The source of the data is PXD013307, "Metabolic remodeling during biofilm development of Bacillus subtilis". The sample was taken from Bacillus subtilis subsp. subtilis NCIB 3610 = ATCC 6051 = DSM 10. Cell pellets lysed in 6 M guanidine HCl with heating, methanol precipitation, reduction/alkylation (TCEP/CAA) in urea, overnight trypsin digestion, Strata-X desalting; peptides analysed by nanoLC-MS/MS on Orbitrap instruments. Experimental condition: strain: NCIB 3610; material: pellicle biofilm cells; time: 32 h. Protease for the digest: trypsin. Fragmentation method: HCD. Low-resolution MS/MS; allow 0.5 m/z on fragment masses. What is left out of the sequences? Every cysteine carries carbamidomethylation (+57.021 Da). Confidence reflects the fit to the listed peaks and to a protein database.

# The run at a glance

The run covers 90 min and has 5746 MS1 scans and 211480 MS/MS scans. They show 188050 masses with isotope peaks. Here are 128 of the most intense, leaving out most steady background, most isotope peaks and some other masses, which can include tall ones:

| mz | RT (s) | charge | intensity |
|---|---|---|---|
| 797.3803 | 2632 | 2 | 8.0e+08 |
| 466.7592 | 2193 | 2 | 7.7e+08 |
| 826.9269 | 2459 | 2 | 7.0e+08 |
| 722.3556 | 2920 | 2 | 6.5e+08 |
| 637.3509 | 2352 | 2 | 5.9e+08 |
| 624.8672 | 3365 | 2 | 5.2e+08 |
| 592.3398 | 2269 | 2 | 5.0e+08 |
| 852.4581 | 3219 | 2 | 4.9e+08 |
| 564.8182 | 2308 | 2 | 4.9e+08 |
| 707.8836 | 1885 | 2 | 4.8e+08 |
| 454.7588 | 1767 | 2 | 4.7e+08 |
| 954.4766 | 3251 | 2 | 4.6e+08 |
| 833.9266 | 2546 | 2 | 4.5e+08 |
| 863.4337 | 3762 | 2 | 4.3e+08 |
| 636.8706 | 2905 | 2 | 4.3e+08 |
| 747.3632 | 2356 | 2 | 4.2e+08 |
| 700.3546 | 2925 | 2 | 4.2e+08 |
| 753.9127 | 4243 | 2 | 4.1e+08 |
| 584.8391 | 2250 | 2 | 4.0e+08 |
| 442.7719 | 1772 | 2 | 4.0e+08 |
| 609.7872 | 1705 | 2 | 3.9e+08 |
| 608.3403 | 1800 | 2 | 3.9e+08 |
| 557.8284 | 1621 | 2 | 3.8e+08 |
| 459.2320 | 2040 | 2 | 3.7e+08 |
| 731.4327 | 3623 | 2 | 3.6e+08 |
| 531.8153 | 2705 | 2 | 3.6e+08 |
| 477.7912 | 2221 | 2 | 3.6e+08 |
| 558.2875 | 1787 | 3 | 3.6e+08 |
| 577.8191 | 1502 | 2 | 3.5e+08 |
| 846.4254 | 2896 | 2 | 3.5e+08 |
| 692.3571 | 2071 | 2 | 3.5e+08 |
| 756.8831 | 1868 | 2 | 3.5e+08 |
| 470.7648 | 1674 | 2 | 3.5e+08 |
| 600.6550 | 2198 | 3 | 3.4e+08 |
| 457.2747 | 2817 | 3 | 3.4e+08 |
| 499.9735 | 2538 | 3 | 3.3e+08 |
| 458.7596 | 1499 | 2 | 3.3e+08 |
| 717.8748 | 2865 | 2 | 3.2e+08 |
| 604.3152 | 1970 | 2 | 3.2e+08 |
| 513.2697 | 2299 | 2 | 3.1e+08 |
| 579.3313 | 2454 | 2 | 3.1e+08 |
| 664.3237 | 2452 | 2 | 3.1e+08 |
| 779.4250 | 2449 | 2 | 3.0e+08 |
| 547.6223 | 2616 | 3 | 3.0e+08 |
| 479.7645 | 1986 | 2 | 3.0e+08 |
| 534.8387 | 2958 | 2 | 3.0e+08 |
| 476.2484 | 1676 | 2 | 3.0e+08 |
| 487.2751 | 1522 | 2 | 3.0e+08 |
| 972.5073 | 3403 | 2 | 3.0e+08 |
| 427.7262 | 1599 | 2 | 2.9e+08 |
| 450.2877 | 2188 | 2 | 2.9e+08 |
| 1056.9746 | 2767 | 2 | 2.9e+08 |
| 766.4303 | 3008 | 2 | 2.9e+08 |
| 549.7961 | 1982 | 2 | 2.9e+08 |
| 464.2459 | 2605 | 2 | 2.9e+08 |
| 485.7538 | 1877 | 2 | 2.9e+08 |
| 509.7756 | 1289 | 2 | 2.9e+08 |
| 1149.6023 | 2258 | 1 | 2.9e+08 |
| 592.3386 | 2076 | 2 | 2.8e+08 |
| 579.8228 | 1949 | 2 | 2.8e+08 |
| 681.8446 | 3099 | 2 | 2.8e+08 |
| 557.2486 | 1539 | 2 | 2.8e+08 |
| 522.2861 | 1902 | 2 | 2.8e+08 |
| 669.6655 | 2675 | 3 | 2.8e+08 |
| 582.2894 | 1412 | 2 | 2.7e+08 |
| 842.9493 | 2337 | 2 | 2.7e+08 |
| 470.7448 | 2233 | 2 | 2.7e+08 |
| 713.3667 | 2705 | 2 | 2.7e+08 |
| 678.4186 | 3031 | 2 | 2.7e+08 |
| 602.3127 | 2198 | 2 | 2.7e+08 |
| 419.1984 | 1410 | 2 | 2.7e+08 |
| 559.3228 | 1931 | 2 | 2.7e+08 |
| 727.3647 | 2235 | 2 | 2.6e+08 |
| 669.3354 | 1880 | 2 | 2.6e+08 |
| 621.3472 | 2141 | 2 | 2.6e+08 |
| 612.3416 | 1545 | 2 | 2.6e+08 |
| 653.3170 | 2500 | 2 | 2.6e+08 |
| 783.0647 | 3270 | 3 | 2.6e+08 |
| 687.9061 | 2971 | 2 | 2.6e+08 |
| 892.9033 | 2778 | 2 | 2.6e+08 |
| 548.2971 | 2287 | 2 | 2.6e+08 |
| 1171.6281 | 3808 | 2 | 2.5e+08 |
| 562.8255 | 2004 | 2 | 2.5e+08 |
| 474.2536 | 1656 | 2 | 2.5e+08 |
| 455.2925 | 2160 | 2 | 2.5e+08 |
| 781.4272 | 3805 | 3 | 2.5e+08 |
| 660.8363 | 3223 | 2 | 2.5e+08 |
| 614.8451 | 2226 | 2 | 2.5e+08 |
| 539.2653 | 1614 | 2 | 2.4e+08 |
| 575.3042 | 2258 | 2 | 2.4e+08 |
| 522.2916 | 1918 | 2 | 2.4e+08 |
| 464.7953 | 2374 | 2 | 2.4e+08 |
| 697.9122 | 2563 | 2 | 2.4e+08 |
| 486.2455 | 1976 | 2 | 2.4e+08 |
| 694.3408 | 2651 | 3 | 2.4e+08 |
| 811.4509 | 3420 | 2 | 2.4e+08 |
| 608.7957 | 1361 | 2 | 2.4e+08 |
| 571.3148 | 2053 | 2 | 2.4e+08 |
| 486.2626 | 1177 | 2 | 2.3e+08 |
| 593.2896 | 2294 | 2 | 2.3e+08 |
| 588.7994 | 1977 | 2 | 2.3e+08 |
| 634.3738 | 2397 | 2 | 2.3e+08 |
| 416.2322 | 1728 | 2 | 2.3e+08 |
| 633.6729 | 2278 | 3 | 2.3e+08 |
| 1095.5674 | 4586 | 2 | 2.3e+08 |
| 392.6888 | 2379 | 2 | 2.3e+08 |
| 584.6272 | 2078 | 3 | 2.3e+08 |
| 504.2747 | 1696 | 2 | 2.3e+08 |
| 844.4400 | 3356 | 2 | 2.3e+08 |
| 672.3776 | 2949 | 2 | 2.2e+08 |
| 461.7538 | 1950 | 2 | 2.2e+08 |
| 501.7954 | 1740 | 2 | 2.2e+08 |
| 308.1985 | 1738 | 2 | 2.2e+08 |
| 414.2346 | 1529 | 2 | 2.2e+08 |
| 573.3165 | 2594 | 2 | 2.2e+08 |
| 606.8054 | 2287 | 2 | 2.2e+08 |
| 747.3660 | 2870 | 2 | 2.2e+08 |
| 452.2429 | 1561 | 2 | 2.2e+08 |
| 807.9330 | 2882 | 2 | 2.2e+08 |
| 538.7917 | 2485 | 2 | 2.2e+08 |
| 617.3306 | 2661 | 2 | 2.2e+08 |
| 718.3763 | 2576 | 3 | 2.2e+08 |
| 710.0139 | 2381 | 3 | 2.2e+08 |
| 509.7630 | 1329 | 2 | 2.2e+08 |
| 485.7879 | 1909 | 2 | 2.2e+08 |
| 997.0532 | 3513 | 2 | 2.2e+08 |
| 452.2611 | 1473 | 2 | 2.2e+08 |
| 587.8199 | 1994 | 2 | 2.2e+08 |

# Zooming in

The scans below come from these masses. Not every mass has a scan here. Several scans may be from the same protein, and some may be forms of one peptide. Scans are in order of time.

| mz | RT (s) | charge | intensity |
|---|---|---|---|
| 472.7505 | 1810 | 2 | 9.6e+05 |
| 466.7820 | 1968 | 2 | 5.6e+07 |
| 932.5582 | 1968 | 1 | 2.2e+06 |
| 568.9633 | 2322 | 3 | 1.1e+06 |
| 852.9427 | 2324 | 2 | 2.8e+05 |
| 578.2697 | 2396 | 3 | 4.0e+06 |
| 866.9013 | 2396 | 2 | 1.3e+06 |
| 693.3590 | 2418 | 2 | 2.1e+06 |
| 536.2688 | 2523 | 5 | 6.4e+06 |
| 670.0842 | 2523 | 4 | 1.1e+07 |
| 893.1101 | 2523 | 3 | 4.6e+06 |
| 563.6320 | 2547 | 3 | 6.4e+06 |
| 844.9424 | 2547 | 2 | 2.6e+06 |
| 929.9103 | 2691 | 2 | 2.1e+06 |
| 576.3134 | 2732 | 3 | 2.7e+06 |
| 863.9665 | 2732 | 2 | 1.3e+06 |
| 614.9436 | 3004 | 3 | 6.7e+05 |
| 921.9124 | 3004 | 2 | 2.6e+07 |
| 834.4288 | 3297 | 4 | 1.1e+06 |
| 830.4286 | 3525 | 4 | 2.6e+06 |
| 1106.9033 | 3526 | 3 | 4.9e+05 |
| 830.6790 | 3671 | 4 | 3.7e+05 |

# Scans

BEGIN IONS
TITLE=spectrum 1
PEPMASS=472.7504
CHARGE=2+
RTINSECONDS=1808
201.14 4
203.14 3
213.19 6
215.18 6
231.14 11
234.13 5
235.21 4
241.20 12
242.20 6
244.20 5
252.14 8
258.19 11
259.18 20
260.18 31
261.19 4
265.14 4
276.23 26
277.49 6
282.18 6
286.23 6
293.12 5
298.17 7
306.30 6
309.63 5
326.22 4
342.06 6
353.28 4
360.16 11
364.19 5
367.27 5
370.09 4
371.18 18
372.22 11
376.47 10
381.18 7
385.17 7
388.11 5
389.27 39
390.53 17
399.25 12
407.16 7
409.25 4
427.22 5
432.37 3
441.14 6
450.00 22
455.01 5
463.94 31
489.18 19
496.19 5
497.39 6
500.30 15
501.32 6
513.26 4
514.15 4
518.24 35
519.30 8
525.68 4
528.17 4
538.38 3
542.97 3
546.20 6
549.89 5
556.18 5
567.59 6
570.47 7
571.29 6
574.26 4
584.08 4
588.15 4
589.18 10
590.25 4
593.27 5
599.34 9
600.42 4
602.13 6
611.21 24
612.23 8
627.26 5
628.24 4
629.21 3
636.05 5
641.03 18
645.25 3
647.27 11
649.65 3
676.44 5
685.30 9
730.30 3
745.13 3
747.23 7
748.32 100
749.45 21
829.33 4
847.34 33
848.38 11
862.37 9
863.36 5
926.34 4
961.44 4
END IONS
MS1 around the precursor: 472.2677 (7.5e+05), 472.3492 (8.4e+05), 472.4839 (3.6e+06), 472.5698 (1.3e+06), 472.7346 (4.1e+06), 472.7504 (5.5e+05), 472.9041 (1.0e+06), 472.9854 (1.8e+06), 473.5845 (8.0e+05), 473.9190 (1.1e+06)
Peaks accounted for:
260.18,y2
389.27,y3
518.24,y4
647.27,y5
748.32,y6
847.34,y7
298.17,b3
427.22,b4
556.18,b5
685.30,b6
371.18,y3-H2O
500.30,y4-H2O
730.30,y6-H2O
409.25,b4-H2O
463.94,precursor-H2O++
501.32,y4-H2O iso1
519.30,y4 iso1
749.45,y6 iso1
848.38,y7 iso1
ID: PVTEEELK [high]
Source protein: Uncharacterized aromatic compound monooxygenase YhjG (yhjG, O07561)

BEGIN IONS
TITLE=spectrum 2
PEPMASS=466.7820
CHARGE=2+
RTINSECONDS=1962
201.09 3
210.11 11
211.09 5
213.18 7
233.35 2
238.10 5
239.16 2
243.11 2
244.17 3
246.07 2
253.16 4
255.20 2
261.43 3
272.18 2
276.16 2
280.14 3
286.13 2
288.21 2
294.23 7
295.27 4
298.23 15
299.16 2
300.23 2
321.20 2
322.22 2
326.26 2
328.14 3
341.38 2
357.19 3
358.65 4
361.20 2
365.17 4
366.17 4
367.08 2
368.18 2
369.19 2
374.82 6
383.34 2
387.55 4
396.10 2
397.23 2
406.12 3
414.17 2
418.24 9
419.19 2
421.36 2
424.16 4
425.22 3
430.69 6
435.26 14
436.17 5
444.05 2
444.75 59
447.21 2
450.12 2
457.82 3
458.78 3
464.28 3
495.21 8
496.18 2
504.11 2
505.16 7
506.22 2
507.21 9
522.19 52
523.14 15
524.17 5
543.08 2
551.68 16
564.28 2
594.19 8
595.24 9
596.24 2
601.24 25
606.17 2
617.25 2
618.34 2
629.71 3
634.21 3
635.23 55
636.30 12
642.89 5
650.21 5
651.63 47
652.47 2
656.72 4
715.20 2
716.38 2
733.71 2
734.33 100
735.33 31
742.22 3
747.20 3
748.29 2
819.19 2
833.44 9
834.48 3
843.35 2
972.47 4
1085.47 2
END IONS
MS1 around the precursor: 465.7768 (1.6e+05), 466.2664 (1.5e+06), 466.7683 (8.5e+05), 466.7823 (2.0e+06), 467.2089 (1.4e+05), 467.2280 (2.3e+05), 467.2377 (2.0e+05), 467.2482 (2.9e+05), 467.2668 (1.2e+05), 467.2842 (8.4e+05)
Peaks accounted for:
435.26,y3
522.19,y4
635.23,y5
734.33,y6
833.44,y7
298.23,b3
595.24,b6
418.24,y3-NH3
505.16,y4-NH3
280.14,b3-H2O
419.19,y3-NH3 iso1
436.17,y3 iso1
506.22,y4-NH3 iso1
523.14,y4 iso1
596.24,b6 iso1
636.30,y5 iso1
735.33,y6 iso1
834.48,y7 iso1
ID: VVVISPYR [high]
Source protein: Uncharacterized aromatic compound monooxygenase YhjG (yhjG, O07561)

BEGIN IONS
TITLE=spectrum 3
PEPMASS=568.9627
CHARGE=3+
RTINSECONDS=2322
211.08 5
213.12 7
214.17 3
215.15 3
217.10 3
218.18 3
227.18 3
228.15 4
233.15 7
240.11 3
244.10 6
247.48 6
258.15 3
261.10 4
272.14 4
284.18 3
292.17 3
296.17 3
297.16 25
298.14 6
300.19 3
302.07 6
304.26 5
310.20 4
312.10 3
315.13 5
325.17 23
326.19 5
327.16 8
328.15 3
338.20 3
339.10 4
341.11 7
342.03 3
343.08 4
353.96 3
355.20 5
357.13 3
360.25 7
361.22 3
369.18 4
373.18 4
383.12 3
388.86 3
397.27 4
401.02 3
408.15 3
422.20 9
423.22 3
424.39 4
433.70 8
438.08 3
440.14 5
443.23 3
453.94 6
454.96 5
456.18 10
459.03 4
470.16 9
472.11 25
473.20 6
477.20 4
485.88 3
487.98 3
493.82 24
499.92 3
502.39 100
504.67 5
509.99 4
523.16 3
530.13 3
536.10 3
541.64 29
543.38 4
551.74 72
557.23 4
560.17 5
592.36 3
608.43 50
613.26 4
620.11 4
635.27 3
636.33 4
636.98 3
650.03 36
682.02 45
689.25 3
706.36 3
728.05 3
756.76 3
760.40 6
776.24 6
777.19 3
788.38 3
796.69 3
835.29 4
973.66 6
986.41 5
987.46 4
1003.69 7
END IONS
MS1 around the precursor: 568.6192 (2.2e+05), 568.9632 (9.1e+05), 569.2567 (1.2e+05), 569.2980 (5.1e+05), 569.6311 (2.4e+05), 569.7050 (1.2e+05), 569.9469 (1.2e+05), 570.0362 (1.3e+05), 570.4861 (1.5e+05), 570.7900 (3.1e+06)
Peaks accounted for:
338.20,y2
706.36,y5
502.39,y8++
551.74,y9++
608.43,y10++
682.02,y11++
244.10,b3
325.17,b4-H2O
472.11,b5-H2O
473.20,b5-H2O iso1
ID: EGGVM[+15.9949]IVPLSPDRYR [high]
Source protein: Uncharacterized aromatic compound monooxygenase YhjG (yhjG, O07561)

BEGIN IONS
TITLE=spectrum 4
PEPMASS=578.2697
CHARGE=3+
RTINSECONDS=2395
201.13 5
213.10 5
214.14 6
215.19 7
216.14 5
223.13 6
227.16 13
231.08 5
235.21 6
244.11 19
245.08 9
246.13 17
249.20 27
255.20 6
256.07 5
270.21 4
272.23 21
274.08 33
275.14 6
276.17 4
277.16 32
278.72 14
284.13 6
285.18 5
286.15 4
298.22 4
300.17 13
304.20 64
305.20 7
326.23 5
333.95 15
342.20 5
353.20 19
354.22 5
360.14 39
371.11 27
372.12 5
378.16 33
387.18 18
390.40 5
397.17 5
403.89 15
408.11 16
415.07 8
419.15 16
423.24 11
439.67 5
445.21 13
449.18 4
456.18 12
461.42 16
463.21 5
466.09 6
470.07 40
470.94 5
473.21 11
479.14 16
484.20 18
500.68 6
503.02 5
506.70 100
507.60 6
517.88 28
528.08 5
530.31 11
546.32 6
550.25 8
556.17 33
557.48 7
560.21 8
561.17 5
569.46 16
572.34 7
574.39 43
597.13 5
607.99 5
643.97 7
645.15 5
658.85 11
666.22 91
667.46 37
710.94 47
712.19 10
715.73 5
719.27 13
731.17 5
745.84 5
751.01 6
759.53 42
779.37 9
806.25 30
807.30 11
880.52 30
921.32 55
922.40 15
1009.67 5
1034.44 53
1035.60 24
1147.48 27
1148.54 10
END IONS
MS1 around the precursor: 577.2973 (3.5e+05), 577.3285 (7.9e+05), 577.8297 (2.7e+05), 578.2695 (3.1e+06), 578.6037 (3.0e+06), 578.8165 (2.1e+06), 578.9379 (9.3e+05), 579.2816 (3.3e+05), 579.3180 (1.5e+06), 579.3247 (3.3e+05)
Peaks accounted for:
304.20,y2
419.15,y3
556.17,y4
278.72,y4++
719.27,y5
360.14,y5++
806.25,y6
403.89,y6++
921.32,y7
461.42,y7++
1034.44,y8
517.88,y8++
1147.48,y9
574.39,y9++
445.21,y10+++
710.94,y11++
759.53,y12++
506.70,y12+++
530.31,y13+++
807.30,y6 iso1
922.40,y7 iso1
1035.60,y8 iso1
1148.54,y9 iso1
ID: GSAPSWLLDSYHDER [high]
Source protein: Uncharacterized aromatic compound monooxygenase YhjG (yhjG, O07561)

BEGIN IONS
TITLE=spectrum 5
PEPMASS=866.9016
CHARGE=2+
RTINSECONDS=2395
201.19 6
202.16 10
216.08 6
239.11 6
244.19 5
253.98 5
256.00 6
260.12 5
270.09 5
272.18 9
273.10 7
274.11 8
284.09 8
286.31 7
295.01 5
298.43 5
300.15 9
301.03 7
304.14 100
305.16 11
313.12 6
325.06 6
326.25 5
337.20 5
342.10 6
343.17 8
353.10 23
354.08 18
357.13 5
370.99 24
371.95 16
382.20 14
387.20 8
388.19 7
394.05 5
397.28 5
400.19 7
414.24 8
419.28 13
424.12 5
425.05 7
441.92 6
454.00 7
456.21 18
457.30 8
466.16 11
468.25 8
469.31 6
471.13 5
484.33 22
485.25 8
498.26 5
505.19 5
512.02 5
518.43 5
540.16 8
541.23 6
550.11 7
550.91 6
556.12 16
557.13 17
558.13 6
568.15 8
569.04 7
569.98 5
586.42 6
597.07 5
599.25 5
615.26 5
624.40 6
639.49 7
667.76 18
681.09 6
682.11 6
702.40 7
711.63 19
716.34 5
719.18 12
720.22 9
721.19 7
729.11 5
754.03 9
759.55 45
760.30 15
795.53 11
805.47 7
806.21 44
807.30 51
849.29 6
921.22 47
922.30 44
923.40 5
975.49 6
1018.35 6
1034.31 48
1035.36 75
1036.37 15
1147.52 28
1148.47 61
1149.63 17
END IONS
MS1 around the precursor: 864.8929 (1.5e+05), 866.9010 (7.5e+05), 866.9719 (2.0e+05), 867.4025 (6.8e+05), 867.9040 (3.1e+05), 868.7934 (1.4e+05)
Same neutral mass as scan 4, at another charge and at about the same time. Recurring here: that scan's y3, y4, y5, y6, y7, y8, y9 and y12++.
Peaks accounted for:
304.14,y2
419.28,y3
556.12,y4
719.18,y5
806.21,y6
921.22,y7
1034.31,y8
1147.52,y9
759.55,y12++
216.08,b3
313.12,b4
400.19,b5
295.01,b4-H2O
382.20,b5-H2O
568.15,b6-H2O
ID: GSAPSWLLDSYHDER [high]
Source protein: Uncharacterized aromatic compound monooxygenase YhjG (yhjG, O07561)

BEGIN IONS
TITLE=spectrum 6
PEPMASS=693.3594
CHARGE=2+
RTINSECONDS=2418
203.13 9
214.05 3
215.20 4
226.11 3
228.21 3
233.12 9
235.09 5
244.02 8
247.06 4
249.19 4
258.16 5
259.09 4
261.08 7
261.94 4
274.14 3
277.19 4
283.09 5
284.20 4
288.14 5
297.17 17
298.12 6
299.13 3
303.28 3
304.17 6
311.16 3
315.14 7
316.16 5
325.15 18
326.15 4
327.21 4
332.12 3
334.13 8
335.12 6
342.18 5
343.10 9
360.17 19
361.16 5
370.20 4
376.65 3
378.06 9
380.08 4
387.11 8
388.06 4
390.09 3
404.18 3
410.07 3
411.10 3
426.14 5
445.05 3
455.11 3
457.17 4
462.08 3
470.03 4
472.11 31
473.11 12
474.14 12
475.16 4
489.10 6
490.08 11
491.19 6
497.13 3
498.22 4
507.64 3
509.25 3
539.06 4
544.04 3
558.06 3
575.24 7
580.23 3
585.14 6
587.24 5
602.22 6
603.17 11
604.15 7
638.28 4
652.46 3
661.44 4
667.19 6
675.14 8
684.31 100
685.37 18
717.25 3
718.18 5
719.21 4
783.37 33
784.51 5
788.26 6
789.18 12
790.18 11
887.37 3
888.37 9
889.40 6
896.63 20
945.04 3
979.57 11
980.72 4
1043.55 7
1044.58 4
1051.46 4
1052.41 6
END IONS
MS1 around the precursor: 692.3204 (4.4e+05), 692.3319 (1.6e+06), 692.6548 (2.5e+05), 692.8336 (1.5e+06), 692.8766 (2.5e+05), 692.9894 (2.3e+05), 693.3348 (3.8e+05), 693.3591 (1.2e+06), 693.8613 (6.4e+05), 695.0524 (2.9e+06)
Peaks accounted for:
387.11,y3
474.14,y4
587.24,y5
783.37,y7
896.63,y8
1043.55,y9
244.02,b3
343.10,b4
490.08,b5
603.17,b6
457.17,y4-NH3
226.11,b3-H2O
325.15,b4-H2O
472.11,b5-H2O
315.14,a4
473.11,b5-H2O iso1
475.16,y4 iso1
784.51,y7 iso1
1044.58,y9 iso1
ID: EGGVM[+15.9949]IVPLSPDR [high]
Source protein: Uncharacterized aromatic compound monooxygenase YhjG (yhjG, O07561)

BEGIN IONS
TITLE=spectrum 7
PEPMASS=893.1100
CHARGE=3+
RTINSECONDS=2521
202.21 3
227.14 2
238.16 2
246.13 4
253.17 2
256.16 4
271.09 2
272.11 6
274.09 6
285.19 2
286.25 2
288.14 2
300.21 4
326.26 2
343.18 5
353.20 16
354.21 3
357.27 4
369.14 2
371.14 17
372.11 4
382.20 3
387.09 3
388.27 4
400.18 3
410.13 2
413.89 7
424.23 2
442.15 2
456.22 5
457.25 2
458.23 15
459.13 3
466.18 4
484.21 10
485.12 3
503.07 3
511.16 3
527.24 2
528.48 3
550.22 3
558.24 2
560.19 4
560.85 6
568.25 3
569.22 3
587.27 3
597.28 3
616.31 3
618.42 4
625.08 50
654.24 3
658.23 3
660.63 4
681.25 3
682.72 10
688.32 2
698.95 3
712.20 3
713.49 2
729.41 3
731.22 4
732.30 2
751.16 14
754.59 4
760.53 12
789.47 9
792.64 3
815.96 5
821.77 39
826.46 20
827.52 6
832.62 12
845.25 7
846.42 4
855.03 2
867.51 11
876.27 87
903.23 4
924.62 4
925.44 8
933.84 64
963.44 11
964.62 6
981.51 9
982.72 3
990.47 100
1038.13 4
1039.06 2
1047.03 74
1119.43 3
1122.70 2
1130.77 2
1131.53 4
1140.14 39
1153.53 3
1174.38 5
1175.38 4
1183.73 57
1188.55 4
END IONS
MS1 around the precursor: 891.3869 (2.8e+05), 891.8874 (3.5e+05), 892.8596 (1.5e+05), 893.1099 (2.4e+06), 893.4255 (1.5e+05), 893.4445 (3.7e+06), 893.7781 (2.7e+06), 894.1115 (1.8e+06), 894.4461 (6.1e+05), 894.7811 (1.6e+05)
Relative to scan 4, this peptide measures about 944.52 Da heavier. Moved by the same mass, divided by the ion's charge: that scan's y4++ to 751.16 (y13++ here), y5++ to 832.62 (y14++ here), y6++ to 876.27 (y15++ here), y7++ to 933.84 (y16++ here), y8++ to 990.47 (y17++ here).
Peaks accounted for:
288.14,y2
458.23,y4
587.27,y5
729.41,y7
826.46,y8
963.44,y9
625.08,y11++
682.72,y12++
751.16,y13++
832.62,y14++
876.27,y15++
933.84,y16++
990.47,y17++
1047.03,y18++
789.47,y20+++
821.77,y21+++
400.18,b5
459.13,y4 iso1
827.52,y8 iso1
964.62,y9 iso1
ID: GSAPSWLLDSYHDERHPAAEGLLR [high]
Source protein: Uncharacterized aromatic compound monooxygenase YhjG (yhjG, O07561)

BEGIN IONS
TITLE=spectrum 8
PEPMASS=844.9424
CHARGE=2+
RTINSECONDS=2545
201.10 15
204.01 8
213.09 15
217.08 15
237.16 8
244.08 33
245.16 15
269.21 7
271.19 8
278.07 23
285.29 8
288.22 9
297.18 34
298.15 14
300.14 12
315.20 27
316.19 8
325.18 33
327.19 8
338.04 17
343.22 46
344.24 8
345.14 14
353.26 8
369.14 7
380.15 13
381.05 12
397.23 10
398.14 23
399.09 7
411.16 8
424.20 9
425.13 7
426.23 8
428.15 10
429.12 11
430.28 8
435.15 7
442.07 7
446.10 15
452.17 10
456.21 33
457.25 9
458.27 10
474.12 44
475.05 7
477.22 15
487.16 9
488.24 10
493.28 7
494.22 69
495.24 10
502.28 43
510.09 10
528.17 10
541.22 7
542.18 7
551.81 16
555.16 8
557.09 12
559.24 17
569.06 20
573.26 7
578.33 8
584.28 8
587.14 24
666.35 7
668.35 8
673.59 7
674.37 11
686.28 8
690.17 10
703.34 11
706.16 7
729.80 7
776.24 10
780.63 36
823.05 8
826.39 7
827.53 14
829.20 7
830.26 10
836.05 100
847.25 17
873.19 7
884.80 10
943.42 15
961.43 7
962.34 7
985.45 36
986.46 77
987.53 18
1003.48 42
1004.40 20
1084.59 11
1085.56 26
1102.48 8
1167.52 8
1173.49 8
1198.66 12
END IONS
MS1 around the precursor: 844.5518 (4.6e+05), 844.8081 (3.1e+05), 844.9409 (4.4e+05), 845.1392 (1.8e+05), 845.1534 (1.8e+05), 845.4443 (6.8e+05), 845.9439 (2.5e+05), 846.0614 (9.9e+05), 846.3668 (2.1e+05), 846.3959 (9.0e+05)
Compared with scan 3, the neutral mass is about 16.00 Da lighter. The peaks in common include that scan's b3, y2, y5, y8++ and y9++.
Peaks accounted for:
338.04,y2
494.22,y3
706.16,y5
1003.48,y8
502.28,y8++
1102.48,y9
551.81,y9++
780.63,y14++
244.08,b3
343.22,b4
474.12,b5
587.14,b6
686.28,b7
477.22,y3-NH3
986.46,y8-NH3
1085.56,y9-NH3
325.18,b4-H2O
456.21,b5-H2O
668.35,b7-H2O
315.20,a4
446.10,a5
559.24,a6
1167.52,a12
836.05,precursor-H2O++
457.25,b5-H2O iso1
475.05,b5 iso1
495.24,y3 iso1
987.53,y8-NH3 iso1
1004.40,y8 iso1
ID: EGGVMIVPLSPDRYR [high]
Source protein: Uncharacterized aromatic compound monooxygenase YhjG (yhjG, O07561)

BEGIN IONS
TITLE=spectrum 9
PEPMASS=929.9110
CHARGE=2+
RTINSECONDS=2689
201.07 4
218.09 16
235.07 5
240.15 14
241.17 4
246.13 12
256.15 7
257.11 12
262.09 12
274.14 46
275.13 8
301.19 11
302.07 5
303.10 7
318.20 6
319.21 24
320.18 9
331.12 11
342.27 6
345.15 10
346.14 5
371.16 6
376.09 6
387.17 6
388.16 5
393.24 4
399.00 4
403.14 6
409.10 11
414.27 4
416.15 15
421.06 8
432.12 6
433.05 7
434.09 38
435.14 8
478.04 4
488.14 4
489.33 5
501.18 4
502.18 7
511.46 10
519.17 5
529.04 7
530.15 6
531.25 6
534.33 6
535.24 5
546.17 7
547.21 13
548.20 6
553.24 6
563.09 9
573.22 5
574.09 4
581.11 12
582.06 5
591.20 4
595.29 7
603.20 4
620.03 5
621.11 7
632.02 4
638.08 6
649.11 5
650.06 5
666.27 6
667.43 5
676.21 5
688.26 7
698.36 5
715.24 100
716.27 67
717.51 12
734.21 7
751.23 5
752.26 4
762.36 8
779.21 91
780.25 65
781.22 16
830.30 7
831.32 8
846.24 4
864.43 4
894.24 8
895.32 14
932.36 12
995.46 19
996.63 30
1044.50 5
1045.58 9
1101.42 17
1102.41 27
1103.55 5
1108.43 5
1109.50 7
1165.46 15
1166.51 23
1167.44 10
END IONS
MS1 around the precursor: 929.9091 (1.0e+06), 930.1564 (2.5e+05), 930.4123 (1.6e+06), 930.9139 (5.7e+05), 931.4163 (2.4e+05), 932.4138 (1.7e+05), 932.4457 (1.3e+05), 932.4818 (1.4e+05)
Peaks accounted for:
262.09,y2
409.10,y3
595.29,y4
779.21,y6
894.24,y7
995.46,y8
1108.43,y9
1165.46,y10
274.14,b2
331.12,b3
432.12,b4
547.21,b5
751.23,b7
864.43,b8
762.36,y6-NH3
256.15,b2-H2O
676.21,b6-H2O
246.13,a2
303.10,a3
519.17,a5
666.27,a6
548.20,b5 iso1
ID: ICGTDFGLTDPSWM[+15.9949]SR [high]
Source protein: Uncharacterized aromatic compound monooxygenase YhjG (yhjG, O07561)

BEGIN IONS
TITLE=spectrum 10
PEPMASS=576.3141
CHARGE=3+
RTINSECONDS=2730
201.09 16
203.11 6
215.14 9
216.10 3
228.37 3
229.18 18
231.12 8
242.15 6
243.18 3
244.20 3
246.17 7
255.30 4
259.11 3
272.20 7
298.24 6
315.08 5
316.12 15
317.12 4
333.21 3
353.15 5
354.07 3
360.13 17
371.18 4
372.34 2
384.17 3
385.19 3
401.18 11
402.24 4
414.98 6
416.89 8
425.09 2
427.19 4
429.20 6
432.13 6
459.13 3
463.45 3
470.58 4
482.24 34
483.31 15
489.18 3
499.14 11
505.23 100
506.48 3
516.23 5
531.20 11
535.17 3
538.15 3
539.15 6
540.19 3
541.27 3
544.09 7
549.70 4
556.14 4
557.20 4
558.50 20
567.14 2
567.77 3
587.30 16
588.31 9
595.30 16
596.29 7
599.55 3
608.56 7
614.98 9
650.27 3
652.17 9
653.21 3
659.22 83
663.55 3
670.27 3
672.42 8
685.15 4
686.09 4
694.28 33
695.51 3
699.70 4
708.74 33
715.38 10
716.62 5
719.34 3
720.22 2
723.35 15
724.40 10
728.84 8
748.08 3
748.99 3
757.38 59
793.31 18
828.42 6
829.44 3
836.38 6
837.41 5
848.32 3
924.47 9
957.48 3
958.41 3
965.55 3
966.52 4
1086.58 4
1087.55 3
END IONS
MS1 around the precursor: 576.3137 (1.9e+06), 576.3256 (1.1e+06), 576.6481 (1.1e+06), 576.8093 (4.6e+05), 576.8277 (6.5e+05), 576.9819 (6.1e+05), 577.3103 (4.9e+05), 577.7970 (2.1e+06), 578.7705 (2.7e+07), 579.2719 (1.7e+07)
Peaks accounted for:
401.18,y3
201.09,y3++
516.23,y4
587.30,y5
715.38,y6
828.42,y7
957.48,y8
1086.58,y9
659.22,y11++
708.74,y12++
757.38,y13++
505.23,y13+++
215.14,b2
499.14,y4-NH3 or y13-H2O+++
402.24,y3 iso1
829.44,y7 iso1
1087.55,y9 iso1
ID: DVPVTEEELKADLLR [high]
Source protein: Uncharacterized aromatic compound monooxygenase YhjG (yhjG, O07561)

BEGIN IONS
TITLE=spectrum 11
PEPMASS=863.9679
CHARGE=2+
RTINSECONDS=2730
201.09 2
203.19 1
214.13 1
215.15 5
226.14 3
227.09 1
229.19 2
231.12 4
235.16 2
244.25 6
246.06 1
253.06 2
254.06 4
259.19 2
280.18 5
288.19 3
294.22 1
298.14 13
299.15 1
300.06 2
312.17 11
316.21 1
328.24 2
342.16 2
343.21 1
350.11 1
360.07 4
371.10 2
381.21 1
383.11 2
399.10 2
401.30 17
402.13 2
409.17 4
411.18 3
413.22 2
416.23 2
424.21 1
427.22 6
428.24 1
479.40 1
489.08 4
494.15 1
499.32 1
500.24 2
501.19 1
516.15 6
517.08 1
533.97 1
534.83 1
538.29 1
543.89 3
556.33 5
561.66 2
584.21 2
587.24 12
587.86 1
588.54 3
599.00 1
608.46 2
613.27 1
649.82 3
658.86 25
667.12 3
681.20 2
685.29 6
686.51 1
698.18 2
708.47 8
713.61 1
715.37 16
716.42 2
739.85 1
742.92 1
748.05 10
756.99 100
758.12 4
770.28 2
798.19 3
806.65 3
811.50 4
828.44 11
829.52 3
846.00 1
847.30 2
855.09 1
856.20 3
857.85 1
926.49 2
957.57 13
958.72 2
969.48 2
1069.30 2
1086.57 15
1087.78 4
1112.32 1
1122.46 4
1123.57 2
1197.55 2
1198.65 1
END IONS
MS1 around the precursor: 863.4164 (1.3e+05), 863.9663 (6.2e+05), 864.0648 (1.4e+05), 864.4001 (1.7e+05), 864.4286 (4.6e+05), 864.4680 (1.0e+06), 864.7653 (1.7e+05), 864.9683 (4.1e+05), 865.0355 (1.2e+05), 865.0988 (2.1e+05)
Same neutral mass as scan 10, at another charge and at about the same time. Shared peaks include that scan's y5, y6, y7, y8, y9, y11++, y12++ and y13++.
Peaks accounted for:
288.19,y2
401.30,y3
516.15,y4
587.24,y5
715.37,y6
828.44,y7
957.57,y8
1086.57,y9
543.89,y9++
658.86,y11++
708.47,y12++
756.99,y13++
806.65,y14++
215.15,b2
312.17,b3
411.18,b4
770.28,b7
811.50,y7-NH3
1197.55,y10-H2O
748.05,y13-H2O++
1122.46,b10-H2O
402.13,y3 iso1
517.08,y4 iso1
716.42,y6 iso1
829.52,y7 iso1
958.72,y8 iso1
1198.65,y10-H2O iso1
ID: DVPVTEEELKADLLR [high]
Source protein: Uncharacterized aromatic compound monooxygenase YhjG (yhjG, O07561)

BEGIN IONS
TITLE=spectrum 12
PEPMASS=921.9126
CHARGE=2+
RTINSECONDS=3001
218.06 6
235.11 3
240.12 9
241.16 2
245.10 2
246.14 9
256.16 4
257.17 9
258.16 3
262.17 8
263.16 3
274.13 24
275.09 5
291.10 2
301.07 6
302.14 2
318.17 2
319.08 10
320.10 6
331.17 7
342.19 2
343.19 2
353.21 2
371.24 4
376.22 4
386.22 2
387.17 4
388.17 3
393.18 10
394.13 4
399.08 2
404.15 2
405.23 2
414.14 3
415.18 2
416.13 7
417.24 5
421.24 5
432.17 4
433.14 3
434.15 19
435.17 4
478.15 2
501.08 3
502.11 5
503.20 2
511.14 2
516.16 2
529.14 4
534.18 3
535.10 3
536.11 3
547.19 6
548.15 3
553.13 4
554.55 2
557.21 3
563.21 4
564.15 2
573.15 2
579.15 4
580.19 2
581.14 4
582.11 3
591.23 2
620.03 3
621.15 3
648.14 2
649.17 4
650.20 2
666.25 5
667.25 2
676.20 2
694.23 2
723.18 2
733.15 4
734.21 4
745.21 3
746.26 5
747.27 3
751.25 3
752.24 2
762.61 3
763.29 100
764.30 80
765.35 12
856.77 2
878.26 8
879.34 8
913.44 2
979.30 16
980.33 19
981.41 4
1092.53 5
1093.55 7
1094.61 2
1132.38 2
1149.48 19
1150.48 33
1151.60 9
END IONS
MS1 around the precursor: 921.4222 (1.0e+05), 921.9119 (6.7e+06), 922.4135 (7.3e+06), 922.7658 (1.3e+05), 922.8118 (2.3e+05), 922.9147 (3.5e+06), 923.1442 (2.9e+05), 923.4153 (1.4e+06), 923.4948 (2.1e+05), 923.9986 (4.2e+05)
Against scan 9, the neutral mass is about 16.00 Da lighter. Shared peaks include scan 9's b2, b3, b4, b5, b7 and y2. Shifted by that mass: scan 9's y3 to 393.18, y4 to 579.15, y6 to 763.29, y7 to 878.26, y8 to 979.30.
Peaks accounted for:
262.17,y2
393.18,y3
579.15,y4
763.29,y6
878.26,y7
979.30,y8
1092.53,y9
1149.48,y10
274.13,b2
331.17,b3
432.17,b4
547.19,b5
694.23,b6
751.25,b7
746.26,y6-NH3
256.16,b2-H2O
414.14,b4-H2O
529.14,b5-H2O
676.20,b6-H2O
246.14,a2
394.13,y3 iso1
548.15,b5 iso1
ID: ICGTDFGLTDPSWMSR [high]
Source protein: Uncharacterized aromatic compound monooxygenase YhjG (yhjG, O07561)

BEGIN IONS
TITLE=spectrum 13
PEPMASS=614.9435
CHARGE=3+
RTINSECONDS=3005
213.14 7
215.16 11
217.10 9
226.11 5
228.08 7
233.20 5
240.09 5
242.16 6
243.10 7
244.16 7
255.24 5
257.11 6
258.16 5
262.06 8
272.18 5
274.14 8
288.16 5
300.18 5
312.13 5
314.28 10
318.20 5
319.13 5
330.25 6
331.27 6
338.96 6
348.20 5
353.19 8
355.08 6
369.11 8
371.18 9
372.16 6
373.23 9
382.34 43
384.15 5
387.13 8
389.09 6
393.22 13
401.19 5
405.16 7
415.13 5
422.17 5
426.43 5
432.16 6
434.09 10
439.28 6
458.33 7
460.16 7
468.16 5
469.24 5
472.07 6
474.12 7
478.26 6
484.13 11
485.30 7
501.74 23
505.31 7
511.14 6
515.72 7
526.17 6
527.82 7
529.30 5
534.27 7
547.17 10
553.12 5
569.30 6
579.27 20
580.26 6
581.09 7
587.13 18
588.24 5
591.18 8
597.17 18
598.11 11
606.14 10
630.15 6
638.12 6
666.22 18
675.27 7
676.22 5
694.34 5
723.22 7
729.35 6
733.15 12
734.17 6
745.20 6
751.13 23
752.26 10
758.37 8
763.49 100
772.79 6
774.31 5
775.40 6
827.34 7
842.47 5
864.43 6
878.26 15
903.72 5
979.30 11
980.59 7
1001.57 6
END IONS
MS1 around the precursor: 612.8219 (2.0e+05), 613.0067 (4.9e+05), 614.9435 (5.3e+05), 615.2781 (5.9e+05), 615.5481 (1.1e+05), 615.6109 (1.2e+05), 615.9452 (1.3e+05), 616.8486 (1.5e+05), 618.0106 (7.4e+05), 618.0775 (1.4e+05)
The same neutral mass as scan 12, at another charge and at about the same time. The peaks in common include that scan's b6, b7, y2, y3, y4, y6, y7 and y8.
Peaks accounted for:
262.06,y2
393.22,y3
579.27,y4
666.22,y5
763.49,y6
382.34,y6++
878.26,y7
979.30,y8
274.14,b2
432.16,b4
547.17,b5
694.34,b6
751.13,b7
864.43,b8
733.15,b7-H2O
580.26,y4 iso1
734.17,b7-H2O iso1
752.26,b7 iso1
ID: ICGTDFGLTDPSWMSR [high]
Source protein: Uncharacterized aromatic compound monooxygenase YhjG (yhjG, O07561)

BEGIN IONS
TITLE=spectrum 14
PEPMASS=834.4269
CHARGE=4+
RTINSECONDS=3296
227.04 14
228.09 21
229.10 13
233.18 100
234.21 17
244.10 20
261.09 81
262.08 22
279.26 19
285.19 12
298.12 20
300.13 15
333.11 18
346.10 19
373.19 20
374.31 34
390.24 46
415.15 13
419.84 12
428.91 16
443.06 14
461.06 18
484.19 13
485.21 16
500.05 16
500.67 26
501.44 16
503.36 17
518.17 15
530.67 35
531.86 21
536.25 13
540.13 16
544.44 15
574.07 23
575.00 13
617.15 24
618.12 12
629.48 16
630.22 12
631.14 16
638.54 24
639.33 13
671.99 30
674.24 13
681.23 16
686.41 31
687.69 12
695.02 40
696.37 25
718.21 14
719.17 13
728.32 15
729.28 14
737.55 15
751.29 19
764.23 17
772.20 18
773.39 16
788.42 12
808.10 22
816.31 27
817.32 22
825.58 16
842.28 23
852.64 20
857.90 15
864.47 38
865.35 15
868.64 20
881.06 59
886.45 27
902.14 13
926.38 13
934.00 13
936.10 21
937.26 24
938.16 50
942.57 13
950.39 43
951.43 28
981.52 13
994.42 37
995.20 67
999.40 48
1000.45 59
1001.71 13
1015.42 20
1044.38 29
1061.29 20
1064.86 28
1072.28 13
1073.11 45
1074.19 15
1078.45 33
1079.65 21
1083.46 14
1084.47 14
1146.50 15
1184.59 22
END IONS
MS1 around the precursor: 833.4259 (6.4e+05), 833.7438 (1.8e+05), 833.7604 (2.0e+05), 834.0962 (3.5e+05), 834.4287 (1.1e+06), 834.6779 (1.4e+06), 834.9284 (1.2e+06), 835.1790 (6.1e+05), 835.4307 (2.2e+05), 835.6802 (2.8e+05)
Peaks accounted for:
333.11,y2
390.24,y3
503.36,y4
950.39,y8
1078.45,y9
261.09,b2
374.31,b3
1146.50,b11
788.42,b16++
852.64,b17++
881.06,b18++
994.42,b20++
373.19,y3-NH3
233.18,a2
617.15,y5 or b6
951.43,y8 iso1
ID: IFLAGDAAHIHFPAGGQGLNVGLQDAM[+15.9949]NLGWK [high]
Source protein: Uncharacterized aromatic compound monooxygenase YhjG (yhjG, O07561)

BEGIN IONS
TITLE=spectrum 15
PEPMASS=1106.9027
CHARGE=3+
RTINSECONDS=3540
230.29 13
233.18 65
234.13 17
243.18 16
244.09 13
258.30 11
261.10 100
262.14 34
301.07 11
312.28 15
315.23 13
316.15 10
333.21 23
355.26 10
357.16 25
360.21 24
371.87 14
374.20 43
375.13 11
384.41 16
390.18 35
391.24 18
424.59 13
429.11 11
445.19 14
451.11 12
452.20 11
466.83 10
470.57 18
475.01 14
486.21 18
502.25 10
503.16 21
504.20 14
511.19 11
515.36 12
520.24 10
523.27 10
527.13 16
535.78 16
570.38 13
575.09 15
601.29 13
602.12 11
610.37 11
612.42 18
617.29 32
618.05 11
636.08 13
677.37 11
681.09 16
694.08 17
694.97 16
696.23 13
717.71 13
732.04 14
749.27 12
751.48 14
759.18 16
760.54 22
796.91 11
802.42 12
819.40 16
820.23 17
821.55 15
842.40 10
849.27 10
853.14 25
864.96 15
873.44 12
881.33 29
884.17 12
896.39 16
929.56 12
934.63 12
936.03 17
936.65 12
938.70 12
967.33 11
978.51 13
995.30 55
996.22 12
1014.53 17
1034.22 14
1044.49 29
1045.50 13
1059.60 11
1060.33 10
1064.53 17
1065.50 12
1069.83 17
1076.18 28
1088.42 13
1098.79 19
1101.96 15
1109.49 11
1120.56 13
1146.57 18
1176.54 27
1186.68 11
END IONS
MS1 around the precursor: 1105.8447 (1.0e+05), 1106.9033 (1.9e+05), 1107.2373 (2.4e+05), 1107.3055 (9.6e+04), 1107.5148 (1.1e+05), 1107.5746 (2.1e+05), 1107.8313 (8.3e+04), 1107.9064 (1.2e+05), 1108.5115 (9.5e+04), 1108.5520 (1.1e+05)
Relative to scan 14, the neutral mass is about 15.99 Da lighter. The peaks in common include scan 14's b2, b3, b11, y2 and y3.
Peaks accounted for:
333.21,y2
390.18,y3
819.40,y7
929.56,y18++
261.10,b2
374.20,b3
445.19,b4
502.25,b5
896.39,b9
1146.57,b11
486.21,y4-NH3
233.18,a2
617.29,y5 or b6
1044.49,y9-H2O or b21++
375.13,b3 iso1
ID: IFLAGDAAHIHFPAGGQGLNVGLQDAMNLGWK [high]
Source protein: Uncharacterized aromatic compound monooxygenase YhjG (yhjG, O07561)

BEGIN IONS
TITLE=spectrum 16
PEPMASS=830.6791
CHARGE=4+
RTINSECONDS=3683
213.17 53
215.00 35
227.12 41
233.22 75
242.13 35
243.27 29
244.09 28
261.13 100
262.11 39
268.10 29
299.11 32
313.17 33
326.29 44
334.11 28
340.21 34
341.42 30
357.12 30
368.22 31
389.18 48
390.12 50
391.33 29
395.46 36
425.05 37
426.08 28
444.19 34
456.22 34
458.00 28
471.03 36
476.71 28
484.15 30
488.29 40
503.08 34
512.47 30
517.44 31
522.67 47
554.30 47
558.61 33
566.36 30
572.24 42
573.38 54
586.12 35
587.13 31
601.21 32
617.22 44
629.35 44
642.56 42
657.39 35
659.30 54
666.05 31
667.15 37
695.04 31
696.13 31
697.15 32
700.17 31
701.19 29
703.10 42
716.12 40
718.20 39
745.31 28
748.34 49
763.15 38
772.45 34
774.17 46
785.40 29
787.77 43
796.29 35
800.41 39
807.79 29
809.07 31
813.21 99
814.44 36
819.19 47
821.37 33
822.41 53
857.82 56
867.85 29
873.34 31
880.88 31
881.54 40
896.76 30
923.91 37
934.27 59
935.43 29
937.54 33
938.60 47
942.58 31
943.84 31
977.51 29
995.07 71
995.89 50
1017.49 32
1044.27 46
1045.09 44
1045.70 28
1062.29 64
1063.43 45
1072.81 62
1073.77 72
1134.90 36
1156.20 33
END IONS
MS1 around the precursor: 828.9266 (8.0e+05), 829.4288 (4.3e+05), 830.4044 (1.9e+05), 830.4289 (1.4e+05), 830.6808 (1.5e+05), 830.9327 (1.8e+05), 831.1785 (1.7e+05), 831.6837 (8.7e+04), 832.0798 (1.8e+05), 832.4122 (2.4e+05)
Peaks accounted for:
390.12,y3
503.08,y4
748.34,y6
819.19,y7
934.27,y8
1062.29,y9
261.13,b2
880.88,b18++
937.54,b19++
1044.27,b21++
617.22,y5 or b6
935.43,y8 iso1
1063.43,y9 iso1
ID: IFLAGDAAHIHFPAGGQGLNVGLQDAMNLGWK isolated at M+1 [medium]; or IFLAGDAAHIHFPAGGQGLN[+0.9840]VGLQDAMNLGWK [very low]
Source protein: Uncharacterized aromatic compound monooxygenase YhjG (yhjG, O07561)

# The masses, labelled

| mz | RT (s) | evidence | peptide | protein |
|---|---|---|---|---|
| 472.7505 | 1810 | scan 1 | PVTEEELK | yhjG |
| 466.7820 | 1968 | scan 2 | VVVISPYR | yhjG |
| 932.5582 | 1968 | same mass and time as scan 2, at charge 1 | VVVISPYR | yhjG |
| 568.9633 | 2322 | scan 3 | EGGVM[+15.9949]IVPLSPDRYR | yhjG |
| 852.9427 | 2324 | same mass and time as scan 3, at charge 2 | EGGVM[+15.9949]IVPLSPDRYR | yhjG |
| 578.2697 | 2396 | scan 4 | GSAPSWLLDSYHDER | yhjG |
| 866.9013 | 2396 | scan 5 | GSAPSWLLDSYHDER | yhjG |
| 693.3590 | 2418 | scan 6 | EGGVM[+15.9949]IVPLSPDR | yhjG |
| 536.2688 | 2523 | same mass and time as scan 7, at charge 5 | GSAPSWLLDSYHDERHPAAEGLLR | yhjG |
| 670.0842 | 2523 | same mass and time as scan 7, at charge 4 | GSAPSWLLDSYHDERHPAAEGLLR | yhjG |
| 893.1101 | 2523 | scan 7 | GSAPSWLLDSYHDERHPAAEGLLR | yhjG |
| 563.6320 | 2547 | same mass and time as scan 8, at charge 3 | EGGVMIVPLSPDRYR | yhjG |
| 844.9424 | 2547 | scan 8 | EGGVMIVPLSPDRYR | yhjG |
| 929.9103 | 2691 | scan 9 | ICGTDFGLTDPSWM[+15.9949]SR | yhjG |
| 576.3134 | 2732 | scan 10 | DVPVTEEELKADLLR | yhjG |
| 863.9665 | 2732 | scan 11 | DVPVTEEELKADLLR | yhjG |
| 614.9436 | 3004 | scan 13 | ICGTDFGLTDPSWMSR | yhjG |
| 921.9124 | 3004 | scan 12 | ICGTDFGLTDPSWMSR | yhjG |
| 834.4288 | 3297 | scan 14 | IFLAGDAAHIHFPAGGQGLNVGLQDAM[+15.9949]NLGWK | yhjG |
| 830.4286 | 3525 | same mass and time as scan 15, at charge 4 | IFLAGDAAHIHFPAGGQGLNVGLQDAMNLGWK | yhjG |
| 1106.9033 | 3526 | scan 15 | IFLAGDAAHIHFPAGGQGLNVGLQDAMNLGWK | yhjG |
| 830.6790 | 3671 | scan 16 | IFLAGDAAHIHFPAGGQGLNVGLQDAMNLGWK isolated at M+1 (uncertain) | yhjG |

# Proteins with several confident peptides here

- Scans 1, 2, 3, 4, 5, 6, 7, 8, 9, 10, 11, 12, 13, 14, 15 and 16: 9 peptides of Uncharacterized aromatic compound monooxygenase YhjG (yhjG, O07561). These scans cover residues 203-225, 231-261, 277-308 and 315-338 of its 499 residues.